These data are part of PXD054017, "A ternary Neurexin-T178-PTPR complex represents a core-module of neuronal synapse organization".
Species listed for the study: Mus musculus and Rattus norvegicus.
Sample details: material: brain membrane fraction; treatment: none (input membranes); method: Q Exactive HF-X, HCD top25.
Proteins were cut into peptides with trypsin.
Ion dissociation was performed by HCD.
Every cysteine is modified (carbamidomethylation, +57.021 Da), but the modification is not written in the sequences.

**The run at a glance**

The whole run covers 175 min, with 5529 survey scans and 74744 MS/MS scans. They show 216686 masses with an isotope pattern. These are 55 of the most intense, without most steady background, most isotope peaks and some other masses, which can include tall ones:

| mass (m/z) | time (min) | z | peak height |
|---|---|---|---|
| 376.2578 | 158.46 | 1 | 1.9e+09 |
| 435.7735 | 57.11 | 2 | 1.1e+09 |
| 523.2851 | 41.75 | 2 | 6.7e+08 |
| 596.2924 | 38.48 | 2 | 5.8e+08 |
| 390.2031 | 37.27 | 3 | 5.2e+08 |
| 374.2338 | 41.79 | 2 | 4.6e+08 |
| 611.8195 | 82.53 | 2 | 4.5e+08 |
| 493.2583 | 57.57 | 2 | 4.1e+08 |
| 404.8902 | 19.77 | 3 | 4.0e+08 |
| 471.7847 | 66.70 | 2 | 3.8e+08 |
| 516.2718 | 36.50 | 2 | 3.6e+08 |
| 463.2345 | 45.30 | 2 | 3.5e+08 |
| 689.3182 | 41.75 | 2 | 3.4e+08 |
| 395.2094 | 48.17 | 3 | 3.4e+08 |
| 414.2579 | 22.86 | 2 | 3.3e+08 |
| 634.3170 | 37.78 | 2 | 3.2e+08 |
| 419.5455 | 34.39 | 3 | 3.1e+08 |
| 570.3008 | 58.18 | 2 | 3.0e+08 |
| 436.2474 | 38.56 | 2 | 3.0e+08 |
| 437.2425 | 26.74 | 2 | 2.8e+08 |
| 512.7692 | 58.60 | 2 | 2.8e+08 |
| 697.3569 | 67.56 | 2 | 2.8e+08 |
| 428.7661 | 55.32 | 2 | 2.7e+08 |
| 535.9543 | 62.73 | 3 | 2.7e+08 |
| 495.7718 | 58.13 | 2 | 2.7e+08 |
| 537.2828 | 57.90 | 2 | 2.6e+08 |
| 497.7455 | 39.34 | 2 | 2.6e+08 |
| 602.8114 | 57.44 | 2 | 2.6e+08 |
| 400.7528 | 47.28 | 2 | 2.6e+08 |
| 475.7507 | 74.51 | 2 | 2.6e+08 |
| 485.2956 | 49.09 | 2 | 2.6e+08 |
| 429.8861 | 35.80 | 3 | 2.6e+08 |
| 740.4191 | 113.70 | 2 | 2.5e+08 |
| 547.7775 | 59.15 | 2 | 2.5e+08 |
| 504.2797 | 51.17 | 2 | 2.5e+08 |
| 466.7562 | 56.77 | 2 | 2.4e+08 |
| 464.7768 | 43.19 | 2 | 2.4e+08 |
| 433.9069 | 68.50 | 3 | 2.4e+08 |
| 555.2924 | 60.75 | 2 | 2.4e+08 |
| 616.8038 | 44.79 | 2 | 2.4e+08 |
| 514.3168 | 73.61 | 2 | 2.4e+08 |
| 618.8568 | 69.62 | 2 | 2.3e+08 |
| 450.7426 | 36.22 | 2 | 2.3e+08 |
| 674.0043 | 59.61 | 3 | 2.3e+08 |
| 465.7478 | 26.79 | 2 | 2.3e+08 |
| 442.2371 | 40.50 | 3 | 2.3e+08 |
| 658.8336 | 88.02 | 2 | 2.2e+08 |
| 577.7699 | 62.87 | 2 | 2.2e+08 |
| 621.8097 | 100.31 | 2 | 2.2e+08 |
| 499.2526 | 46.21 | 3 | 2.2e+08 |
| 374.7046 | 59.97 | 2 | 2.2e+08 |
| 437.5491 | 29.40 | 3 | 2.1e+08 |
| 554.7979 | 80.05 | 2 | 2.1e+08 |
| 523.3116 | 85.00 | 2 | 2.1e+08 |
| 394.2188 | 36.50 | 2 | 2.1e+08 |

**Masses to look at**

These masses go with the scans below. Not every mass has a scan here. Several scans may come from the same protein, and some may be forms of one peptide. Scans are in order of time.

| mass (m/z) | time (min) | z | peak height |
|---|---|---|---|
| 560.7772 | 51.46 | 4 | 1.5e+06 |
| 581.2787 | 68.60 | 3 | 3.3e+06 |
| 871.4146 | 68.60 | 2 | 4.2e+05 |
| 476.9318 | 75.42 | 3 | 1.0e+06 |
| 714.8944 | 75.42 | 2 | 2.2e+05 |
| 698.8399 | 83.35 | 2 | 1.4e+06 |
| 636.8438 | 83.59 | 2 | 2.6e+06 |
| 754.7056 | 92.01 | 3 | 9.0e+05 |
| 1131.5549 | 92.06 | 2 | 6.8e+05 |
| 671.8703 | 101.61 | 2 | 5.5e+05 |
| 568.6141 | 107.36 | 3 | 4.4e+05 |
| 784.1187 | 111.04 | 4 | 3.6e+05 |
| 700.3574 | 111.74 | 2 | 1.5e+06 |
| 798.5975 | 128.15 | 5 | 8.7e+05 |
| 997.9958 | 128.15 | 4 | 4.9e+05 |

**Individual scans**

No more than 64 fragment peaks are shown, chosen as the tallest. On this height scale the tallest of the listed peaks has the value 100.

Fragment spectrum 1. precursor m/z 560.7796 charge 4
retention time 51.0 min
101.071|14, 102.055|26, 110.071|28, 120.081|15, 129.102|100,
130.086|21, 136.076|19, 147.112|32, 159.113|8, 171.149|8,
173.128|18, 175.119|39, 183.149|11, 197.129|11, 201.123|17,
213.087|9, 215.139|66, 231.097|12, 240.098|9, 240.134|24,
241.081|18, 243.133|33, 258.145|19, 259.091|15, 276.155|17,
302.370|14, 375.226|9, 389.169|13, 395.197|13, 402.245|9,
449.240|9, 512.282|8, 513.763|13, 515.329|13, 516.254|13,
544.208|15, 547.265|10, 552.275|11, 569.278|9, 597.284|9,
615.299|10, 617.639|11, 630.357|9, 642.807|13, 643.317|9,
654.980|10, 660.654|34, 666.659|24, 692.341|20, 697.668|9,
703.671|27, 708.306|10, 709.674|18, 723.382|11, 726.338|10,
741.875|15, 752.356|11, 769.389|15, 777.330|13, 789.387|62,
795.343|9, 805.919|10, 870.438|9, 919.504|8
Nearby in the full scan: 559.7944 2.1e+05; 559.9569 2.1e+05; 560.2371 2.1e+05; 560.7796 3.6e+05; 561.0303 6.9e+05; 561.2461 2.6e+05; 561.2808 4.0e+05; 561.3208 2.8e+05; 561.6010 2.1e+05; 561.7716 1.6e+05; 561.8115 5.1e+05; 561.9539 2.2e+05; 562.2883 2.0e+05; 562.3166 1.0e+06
Assignments: 147.112: y_1, 276.155: y_2, 375.226: y_3, 512.282: y_4, 769.389: y_6, 449.240: y_7++, 513.763: y_8++, 642.807: y_10++, 692.341: y_11++, 741.875: y_12++, 805.919: y_13++, 870.438: y_14++, 666.659: y_16+++, 709.674: y_17+++, 243.133: b_2, 129.102: y_1-H2O, 130.086: y_1-NH3, 258.145: y_2-H2O, 752.356: y_6-NH3, 569.278: y_9-H2O++, 215.139: a_2, 101.071: imm. Q, 102.055: imm. E, 110.071: imm. H, 643.317: y_10++ M+1
ID: LEEEEKVVEEEKQEHVEK (secure, 99%)
From: Microtubule-actin cross-linking factor 1, isoforms 1/2/3/4 (Macf1, Q9QXZ0)

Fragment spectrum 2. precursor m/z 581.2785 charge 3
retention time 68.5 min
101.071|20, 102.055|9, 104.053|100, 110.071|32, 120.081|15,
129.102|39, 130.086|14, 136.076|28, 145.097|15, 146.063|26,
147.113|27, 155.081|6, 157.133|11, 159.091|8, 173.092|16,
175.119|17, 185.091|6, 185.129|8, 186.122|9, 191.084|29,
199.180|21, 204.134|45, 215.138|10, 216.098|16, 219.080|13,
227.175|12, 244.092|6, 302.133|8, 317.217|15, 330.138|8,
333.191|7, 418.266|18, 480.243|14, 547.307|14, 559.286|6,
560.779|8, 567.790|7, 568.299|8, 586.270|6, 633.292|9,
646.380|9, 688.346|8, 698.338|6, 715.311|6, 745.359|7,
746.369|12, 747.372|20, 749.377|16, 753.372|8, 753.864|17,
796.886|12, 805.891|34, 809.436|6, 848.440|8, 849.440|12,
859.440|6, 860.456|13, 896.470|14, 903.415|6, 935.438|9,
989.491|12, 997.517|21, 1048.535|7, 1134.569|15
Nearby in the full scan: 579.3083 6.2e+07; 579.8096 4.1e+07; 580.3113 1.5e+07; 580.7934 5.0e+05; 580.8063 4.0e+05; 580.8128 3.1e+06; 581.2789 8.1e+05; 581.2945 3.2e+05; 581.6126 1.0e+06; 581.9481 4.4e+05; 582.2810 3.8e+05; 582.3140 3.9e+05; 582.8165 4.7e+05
Assignments: 147.113: y_1, 204.134: y_2, 317.217: y_3, 418.266: y_4, 547.307: y_5, 646.380: y_6, 809.436: y_7, 896.470: y_8, 997.517: y_9, 1134.569: y_10, 567.790: y_10++, 805.891: y_14++, 219.080: b_2, 129.102: y_1-H2O, 130.086: y_1-NH3, 186.122: y_2-H2O, 753.372: y_13-H2O++, 753.864: y_13-NH3++, 796.886: y_14-H2O++, 191.084: a_2, 215.138: internal TL, 216.098: internal SQ, 330.138: internal SQN, 101.071: imm. Q, 102.055: imm. E, 104.053: imm. M, 110.071: imm. H, 120.081: imm. F, 136.076: imm. Y, 568.299: y_10++ M+1
ID: MSQNFHTSYVETLGK (secure, 99%)
From: Microtubule-actin cross-linking factor 1, isoforms 1/2/3/4 (Macf1, Q9QXZ0)

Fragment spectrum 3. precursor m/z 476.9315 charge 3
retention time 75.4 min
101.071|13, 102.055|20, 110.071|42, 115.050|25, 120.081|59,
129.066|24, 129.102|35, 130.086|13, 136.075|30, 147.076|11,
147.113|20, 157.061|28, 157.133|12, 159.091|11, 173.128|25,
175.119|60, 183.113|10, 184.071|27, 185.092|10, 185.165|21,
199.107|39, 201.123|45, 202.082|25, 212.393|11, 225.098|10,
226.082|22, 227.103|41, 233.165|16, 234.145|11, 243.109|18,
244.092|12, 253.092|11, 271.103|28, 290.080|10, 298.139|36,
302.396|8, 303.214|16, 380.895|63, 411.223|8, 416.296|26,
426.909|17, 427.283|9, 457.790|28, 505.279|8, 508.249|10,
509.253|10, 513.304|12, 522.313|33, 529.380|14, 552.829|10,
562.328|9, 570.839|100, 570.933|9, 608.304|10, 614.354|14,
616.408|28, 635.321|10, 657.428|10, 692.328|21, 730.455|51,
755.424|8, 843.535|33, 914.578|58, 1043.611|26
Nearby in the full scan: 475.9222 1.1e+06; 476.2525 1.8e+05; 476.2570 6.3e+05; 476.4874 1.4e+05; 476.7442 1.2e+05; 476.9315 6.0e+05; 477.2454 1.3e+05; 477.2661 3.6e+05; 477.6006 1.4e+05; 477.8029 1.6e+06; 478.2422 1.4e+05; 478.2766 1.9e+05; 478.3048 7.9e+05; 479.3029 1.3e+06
Assignments: 175.119: y_1, 303.214: y_2, 416.296: y_3, 529.380: y_4, 616.408: y_5, 730.455: y_6, 843.535: y_7, 914.578: y_8, 457.790: y_8++, 1043.611: y_9, 522.313: y_9++, 570.839: y_10++, 614.354: y_11++, 115.050: b_2, 202.082: b_3, 513.304: y_9-H2O++, 562.328: y_10-NH3++, 184.071: b_3-H2O, 271.103: b_4-H2O, 173.128: internal SL-CO, 183.113: internal SL-H2O, 185.092: internal SP, 199.107: internal PE-CO, 201.123: internal SL, 227.103: internal PE, 298.139: internal PEA, 411.223: internal PEAL, 102.055: imm. E
ID: GGSSPEALNSLLKR (secure, 99%)
From: Microtubule-actin cross-linking factor 1, isoforms 1/2/3/4 (Macf1, Q9QXZ0)

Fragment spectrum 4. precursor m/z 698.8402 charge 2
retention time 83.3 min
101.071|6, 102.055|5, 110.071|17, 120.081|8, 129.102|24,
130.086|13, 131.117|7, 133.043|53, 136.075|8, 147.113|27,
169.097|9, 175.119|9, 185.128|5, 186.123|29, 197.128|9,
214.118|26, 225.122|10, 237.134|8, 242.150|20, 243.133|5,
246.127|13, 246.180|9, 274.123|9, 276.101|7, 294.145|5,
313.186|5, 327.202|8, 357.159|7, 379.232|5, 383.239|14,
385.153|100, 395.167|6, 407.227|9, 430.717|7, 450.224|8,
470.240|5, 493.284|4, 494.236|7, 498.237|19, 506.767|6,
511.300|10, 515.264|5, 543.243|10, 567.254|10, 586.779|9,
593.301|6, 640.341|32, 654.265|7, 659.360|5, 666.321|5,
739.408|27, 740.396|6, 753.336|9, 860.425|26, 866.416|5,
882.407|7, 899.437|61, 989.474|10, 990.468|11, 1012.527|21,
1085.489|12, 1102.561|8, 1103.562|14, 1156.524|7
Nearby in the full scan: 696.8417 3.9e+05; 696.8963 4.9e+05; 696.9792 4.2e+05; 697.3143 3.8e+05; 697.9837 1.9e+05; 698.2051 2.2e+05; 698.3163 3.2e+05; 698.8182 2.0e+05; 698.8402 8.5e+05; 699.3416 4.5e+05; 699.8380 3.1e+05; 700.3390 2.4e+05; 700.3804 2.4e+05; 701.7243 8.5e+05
Assignments: 147.113: y_1, 246.180: y_2, 383.239: y_3, 511.300: y_4, 640.341: y_5, 739.408: y_6, 899.437: y_7, 450.224: y_7++, 1012.527: y_8, 506.767: y_8++, 586.779: y_9++, 225.122: b_2, 385.153: b_3, 498.237: b_4, 129.102: y_1-H2O, 130.086: y_1-NH3, 493.284: y_4-H2O, 882.407: y_7-NH3, 567.254: b_9-H2O++, 197.128: a_2, 357.159: a_3, 470.240: a_4, 237.134: internal HV, 246.127: internal LC-CO, 274.123: internal LC, 395.167: internal EQH, 494.236: internal VEQH, 101.071: imm. Q, 102.055: imm. E, 110.071: imm. H, 133.043: imm. C(cam)
ID: (-17.03)-QLCLCVEQHVK (secure, 99%)
From: Microtubule-actin cross-linking factor 1, isoforms 1/2/3/4 (Macf1, Q9QXZ0)

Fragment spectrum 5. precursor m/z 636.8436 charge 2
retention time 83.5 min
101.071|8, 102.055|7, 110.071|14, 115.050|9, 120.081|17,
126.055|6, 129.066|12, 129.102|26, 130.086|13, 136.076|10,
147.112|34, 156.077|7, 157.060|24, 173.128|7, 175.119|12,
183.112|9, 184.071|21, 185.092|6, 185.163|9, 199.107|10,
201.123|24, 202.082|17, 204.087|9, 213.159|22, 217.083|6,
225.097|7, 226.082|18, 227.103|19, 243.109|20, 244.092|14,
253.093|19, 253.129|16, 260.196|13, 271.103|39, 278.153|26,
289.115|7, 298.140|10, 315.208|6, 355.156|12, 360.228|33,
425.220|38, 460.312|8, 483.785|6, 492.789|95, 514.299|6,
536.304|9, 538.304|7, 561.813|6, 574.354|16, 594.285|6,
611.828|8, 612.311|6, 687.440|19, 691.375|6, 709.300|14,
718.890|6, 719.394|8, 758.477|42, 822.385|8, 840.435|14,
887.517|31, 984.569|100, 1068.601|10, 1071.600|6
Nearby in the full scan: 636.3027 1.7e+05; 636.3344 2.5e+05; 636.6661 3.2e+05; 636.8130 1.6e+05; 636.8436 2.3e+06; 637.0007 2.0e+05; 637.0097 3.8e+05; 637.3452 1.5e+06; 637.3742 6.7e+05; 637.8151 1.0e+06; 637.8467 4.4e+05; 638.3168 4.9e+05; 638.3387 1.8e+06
Against scan 3, the neutral mass is about 156.10 Da lighter. The peaks in common include scan 3's b_2 and b_3. Moved by the same mass: that scan's y_2 to 147.112 (y_1 here), y_3 to 260.196 (y_2 here), y_5 to 460.312 (y_4 here), y_6 to 574.354 (y_5 here), y_7 to 687.440 (y_6 here).
Assignments: 147.112: y_1, 260.196: y_2, 460.312: y_4, 574.354: y_5, 687.440: y_6, 758.477: y_7, 887.517: y_8, 984.569: y_9, 492.789: y_9++, 1071.600: y_10, 536.304: y_10++, 115.050: b_2, 202.082: b_3, 289.115: b_4, 129.102: y_1-H2O, 130.086: y_1-NH3, 483.785: y_9-H2O++, 184.071: b_3-H2O, 271.103: b_4-H2O, 173.128: internal SL-CO, 183.112: internal SL-H2O, 185.092: internal SP, 199.107: internal PE-CO, 201.123: internal SL, 227.103: internal PE, 298.140: internal PEA, 102.055: imm. E
ID: GGSSPEALNSLLK (secure, 99%)
From: Microtubule-actin cross-linking factor 1, isoforms 1/2/3/4 (Macf1, Q9QXZ0)

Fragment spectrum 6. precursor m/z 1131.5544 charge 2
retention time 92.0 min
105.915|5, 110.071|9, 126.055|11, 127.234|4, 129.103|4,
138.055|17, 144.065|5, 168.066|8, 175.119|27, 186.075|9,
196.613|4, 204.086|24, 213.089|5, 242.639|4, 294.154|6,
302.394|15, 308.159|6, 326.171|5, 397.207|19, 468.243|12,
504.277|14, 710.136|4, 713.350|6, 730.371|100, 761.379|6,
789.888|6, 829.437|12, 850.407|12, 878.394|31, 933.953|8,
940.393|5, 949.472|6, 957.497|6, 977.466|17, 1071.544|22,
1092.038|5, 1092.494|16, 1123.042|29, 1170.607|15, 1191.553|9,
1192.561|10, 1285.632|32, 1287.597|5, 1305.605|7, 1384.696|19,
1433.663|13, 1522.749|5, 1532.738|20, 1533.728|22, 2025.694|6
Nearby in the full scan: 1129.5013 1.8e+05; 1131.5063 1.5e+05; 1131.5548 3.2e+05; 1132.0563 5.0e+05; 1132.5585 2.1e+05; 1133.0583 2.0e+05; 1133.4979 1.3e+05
Assignments: 175.119: y_1, 504.277: y_4, 730.371: y_6, 829.437: y_7, 957.497: y_8, 1071.544: y_9, 1170.607: y_10, 1285.632: y_11, 1384.696: y_12, 761.379: y_13++, 789.888: y_14++, 213.089: b_2, 326.171: b_3, 397.207: b_4, 468.243: b_5, 878.394: b_9, 977.466: b_10, 1092.494: b_11, 1191.553: b_12, 1305.605: b_13, 1433.663: b_14, 1532.738: b_15, 713.350: y_6-NH3, 308.159: b_3-H2O, 1287.597: b_13-H2O, 850.407: a_9, 949.472: a_10, 1123.042: parent-NH3++, 294.154: internal GHV, 110.071: imm. H, 1192.561: b_12 M+1, 1533.728: b_15 M+1
ID: (-17.03)-QTLAATDGHVDVNQVPETLDR (secure, 99%)
From: Microtubule-actin cross-linking factor 1, isoforms 1/2/3/4 (Macf1, Q9QXZ0)

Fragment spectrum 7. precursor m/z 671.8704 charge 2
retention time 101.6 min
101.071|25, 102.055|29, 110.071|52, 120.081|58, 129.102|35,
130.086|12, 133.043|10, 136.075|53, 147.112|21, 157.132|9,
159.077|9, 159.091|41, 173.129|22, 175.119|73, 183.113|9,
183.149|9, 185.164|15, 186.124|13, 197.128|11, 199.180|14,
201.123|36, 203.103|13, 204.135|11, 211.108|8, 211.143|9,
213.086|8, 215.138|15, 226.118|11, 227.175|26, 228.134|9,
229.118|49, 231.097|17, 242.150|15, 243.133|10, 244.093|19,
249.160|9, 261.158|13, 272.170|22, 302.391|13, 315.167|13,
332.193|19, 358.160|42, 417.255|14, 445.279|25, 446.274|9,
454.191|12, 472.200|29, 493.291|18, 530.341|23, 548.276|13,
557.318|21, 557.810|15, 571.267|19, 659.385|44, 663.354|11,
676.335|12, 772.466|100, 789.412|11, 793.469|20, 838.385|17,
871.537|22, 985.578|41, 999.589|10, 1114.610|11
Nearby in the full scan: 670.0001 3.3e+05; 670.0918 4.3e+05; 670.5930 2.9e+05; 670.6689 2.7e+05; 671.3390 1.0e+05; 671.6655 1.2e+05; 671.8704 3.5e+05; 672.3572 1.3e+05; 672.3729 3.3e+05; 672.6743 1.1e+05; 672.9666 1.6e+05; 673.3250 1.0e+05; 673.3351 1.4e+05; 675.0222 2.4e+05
Assignments: 147.112: y_1, 772.466: y_7, 871.537: y_8, 985.578: y_9, 493.291: y_9++, 1114.610: y_10, 557.810: y_10++, 229.118: b_2, 358.160: b_3, 472.200: b_4, 571.267: b_5, 129.102: y_1-H2O, 130.086: y_1-NH3, 211.108: b_2-H2O, 454.191: b_4-H2O, 201.123: a_2, 663.354: parent-NH3++, 102.055: imm. E
ID: IDENVNNGVLKK (probable, 85%)
From: DDB1 and CUL4 associated factor 8 like (Dcaf8l, A2AHY8)

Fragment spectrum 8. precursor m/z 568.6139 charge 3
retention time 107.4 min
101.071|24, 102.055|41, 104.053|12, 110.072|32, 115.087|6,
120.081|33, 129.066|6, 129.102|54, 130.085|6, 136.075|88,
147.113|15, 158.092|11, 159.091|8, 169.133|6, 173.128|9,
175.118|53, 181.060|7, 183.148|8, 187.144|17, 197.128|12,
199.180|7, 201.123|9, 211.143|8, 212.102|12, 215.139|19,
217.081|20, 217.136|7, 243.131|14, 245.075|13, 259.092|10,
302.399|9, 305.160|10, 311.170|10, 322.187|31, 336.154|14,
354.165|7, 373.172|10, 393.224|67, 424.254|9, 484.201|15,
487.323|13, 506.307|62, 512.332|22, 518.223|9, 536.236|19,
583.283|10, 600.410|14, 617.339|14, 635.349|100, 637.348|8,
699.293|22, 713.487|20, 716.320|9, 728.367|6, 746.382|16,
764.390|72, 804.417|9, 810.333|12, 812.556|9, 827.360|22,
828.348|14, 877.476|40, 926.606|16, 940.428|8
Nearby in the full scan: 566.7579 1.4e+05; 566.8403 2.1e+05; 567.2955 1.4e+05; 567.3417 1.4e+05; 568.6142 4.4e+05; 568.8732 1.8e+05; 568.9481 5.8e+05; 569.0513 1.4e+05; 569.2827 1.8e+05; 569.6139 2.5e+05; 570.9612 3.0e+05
Assignments: 175.118: y_1, 322.187: y_2, 393.224: y_3, 506.307: y_4, 635.349: y_5, 764.390: y_6, 877.476: y_7, 245.075: b_2, 373.172: b_3, 536.236: b_4, 699.293: b_5, 827.360: b_6, 940.428: b_7, 158.092: y_1-NH3, 305.160: y_2-NH3, 617.339: y_5-H2O, 746.382: y_6-H2O, 518.223: b_4-H2O, 810.333: b_6-NH3, 217.081: a_2, 215.139: internal LE-CO, 243.131: internal LE, 259.092: internal EE, 583.283: internal KYYQ, 101.071: imm. Q, 102.055: imm. E, 120.081: imm. F, 136.075: imm. Y
ID: DEKYYQLEELAFR (secure, 99%)
From: Microtubule-actin cross-linking factor 1, isoforms 1/2/3/4 (Macf1, Q9QXZ0)

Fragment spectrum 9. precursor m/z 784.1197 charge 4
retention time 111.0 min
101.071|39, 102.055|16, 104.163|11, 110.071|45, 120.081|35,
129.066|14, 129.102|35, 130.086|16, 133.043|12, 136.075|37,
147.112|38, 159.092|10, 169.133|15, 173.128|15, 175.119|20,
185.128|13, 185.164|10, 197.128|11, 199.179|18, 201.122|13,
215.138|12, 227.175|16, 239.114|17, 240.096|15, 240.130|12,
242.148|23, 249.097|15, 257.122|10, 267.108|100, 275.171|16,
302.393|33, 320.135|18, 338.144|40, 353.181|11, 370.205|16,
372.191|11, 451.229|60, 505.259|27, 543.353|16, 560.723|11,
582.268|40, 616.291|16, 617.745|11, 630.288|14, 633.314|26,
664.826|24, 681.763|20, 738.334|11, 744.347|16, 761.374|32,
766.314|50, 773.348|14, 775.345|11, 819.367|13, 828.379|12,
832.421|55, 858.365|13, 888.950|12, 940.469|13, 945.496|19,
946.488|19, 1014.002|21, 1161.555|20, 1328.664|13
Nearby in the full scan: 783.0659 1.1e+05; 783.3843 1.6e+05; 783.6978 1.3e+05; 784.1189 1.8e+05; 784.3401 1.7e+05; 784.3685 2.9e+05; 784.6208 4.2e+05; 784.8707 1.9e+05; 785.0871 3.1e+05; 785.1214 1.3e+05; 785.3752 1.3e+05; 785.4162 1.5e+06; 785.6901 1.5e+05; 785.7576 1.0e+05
Assignments: 147.112: y_1, 275.171: y_2, 505.259: y_4, 633.314: y_5, 761.374: y_6, 832.421: y_7, 945.496: y_8, 1161.555: y_10, 630.288: b_5, 560.723: b_10++, 617.745: b_11++, 681.763: b_12++, 738.334: b_13++, 129.102: y_1-H2O, 130.086: y_1-NH3, 616.291: y_5-NH3, 744.347: y_6-NH3, 372.191: y_6-H2O++, 370.205: internal QLQ, 101.071: imm. Q, 102.055: imm. E, 110.071: imm. H, 133.043: imm. C(cam), 136.075: imm. Y, 946.488: y_8 M+1
ID: TYHDLCDGSANQLQQLQSELAQQTEQK (secure, 99%)
From: Microtubule-actin cross-linking factor 1, isoforms 1/2/3/4 (Macf1, Q9QXZ0)

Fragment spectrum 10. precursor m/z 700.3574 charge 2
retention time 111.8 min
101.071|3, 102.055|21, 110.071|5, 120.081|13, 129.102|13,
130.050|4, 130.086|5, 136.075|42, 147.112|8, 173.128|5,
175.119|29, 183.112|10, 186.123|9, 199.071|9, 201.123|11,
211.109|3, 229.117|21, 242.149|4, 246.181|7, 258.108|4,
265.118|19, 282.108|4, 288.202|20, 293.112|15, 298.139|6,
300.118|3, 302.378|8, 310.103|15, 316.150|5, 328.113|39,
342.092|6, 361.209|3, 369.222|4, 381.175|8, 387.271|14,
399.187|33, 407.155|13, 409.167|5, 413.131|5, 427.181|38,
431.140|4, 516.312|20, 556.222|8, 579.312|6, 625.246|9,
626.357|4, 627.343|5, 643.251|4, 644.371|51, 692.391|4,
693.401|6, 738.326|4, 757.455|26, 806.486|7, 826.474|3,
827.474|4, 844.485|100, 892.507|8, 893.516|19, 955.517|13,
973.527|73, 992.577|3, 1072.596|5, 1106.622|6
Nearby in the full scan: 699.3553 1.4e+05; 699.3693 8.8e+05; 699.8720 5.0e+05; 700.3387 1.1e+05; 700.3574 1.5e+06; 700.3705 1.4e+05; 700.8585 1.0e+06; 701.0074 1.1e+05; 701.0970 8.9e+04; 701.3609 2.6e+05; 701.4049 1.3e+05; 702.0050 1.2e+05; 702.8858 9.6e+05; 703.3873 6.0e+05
Assignments: 175.119: y_1, 288.202: y_2, 387.271: y_3, 516.312: y_4, 644.371: y_5, 757.455: y_6, 844.485: y_7, 973.527: y_8, 1072.596: y_9, 199.071: b_2, 328.113: b_3, 427.181: b_4, 556.222: b_5, 643.251: b_6, 626.357: y_5-H2O, 627.343: y_5-NH3, 826.474: y_7-H2O, 955.517: y_8-H2O, 310.103: b_3-H2O, 409.167: b_4-H2O, 625.246: b_6-H2O, 738.326: b_7-H2O, 300.118: a_3, 399.187: a_4, 173.128: internal SI-CO, 183.112: internal SI-H2O, 201.123: internal SI, 211.109: internal EV-H2O, 229.117: internal EV, 242.149: internal IQ, 258.108: internal QE, 298.139: internal SEV-H2O, 316.150: internal SEV, 101.071: imm. Q, 102.055: imm. E
ID: (-17.03)-QSEVESIQEVLR (secure, 99%)
From: Microtubule-actin cross-linking factor 1, isoforms 1/2/3/4 (Macf1, Q9QXZ0)
Probable co-eluting peptide: YENVSILFADVK [z=2] - 147.112: y_1, 246.181: y_2, 293.112: b_2, 361.209: y_3, 407.155: b_3, 579.312: y_5, 692.391: y_6, 892.507: y_8

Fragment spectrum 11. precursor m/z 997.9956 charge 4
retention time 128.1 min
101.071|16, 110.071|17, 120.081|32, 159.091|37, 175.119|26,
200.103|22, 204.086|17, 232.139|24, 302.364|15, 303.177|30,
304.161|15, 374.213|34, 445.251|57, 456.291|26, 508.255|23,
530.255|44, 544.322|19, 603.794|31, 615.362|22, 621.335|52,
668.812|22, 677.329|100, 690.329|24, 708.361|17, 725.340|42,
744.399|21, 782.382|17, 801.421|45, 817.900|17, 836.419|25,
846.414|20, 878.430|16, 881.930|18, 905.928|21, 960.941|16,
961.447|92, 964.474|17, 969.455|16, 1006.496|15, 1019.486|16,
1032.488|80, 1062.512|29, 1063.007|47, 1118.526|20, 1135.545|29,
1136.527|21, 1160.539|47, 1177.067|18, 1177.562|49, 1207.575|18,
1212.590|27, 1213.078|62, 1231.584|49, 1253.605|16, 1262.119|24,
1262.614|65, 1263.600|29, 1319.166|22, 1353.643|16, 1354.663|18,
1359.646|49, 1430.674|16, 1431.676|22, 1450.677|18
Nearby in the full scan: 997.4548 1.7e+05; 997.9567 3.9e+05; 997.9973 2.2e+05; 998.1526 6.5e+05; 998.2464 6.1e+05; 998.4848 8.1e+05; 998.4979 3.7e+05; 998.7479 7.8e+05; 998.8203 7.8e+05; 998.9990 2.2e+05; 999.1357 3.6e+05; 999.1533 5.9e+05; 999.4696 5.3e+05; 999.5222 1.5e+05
Assignments: 175.119: y_1, 304.161: y_2, 530.255: y_4, 744.399: y_6, 969.455: y_16++, 1062.512: y_18++, 1177.067: y_20++, 1212.590: y_21++, 1262.119: y_22++, 508.255: b_4, 621.335: b_5, 708.361: b_6, 836.419: b_7, 964.474: b_8, 603.794: b_10++, 1353.643: b_11, 677.329: b_11++, 1207.575: b_21++, 960.941: y_16-NH3++, 1253.605: y_22-NH3++, 668.812: b_11-NH3++, 725.340: b_12-NH3++, 101.071: imm. Q, 110.071: imm. H, 120.081: imm. F, 1063.007: y_18++ M+1, 1177.562: y_20++ M+1, 1213.078: y_21++ M+1, 1262.614: y_22++ M+1, 1354.663: b_11 M+1
ID: HQELLSQQQNFIVATQSVQSFLDQHSHNLTPEER (secure, 99%)
From: Microtubule-actin cross-linking factor 1, isoforms 1/2/3/4 (Macf1, Q9QXZ0)
Probable co-eluting peptide: LHQGAEELGAEWGALAGAAQACGEAVAAAGR [z=3] - 232.139: y_2, 303.177: y_3, 374.213: y_4, 445.251: y_5, 544.322: y_6, 615.362: y_7, 801.421: y_9, 878.430: b_8, 961.447: y_10, 1006.496: b_10, 1032.488: y_11, 1135.545: b_11, 1160.539: y_12, 1231.584: y_13, 1359.646: y_15, 1430.674: y_16

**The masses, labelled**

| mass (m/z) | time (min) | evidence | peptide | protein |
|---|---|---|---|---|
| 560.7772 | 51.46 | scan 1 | LEEEEKVVEEEKQEHVEK | Macf1 |
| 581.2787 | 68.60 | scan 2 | MSQNFHTSYVETLGK | Macf1 |
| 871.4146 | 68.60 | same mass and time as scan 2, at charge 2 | MSQNFHTSYVETLGK | Macf1 |
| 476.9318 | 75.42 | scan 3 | GGSSPEALNSLLKR | Macf1 |
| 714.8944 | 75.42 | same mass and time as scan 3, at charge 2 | GGSSPEALNSLLKR | Macf1 |
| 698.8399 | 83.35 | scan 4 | (-17.03)-QLCLCVEQHVK | Macf1 |
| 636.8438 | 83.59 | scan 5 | GGSSPEALNSLLK | Macf1 |
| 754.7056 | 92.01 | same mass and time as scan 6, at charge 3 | (-17.03)-QTLAATDGHVDVNQVPETLDR | Macf1 |
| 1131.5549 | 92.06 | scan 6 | (-17.03)-QTLAATDGHVDVNQVPETLDR | Macf1 |
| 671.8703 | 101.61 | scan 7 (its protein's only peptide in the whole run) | IDENVNNGVLKK | Dcaf8l (rests on one peptide) |
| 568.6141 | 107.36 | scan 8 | DEKYYQLEELAFR | Macf1 |
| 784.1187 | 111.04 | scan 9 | TYHDLCDGSANQLQQLQSELAQQTEQK | Macf1 |
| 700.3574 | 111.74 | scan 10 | (-17.03)-QSEVESIQEVLR | Macf1 |
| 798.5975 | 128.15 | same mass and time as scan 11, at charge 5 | HQELLSQQQNFIVATQSVQSFLDQHSHNLTPEER | Macf1 |
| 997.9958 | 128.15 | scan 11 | HQELLSQQQNFIVATQSVQSFLDQHSHNLTPEER | Macf1 |

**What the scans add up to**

- Scans 1, 2, 3, 4, 5, 6, 8, 9, 10 and 11: 10 peptides of Microtubule-actin cross-linking factor 1, isoforms 1/2/3/4 (Macf1, Q9QXZ0). These scans cover residues 496-508, 646-660, 773-783, 1267-1278, 1413-1430, 1517-1543, 3749-3769, 3778-3811 and 3873-3886 of its 7354 residues.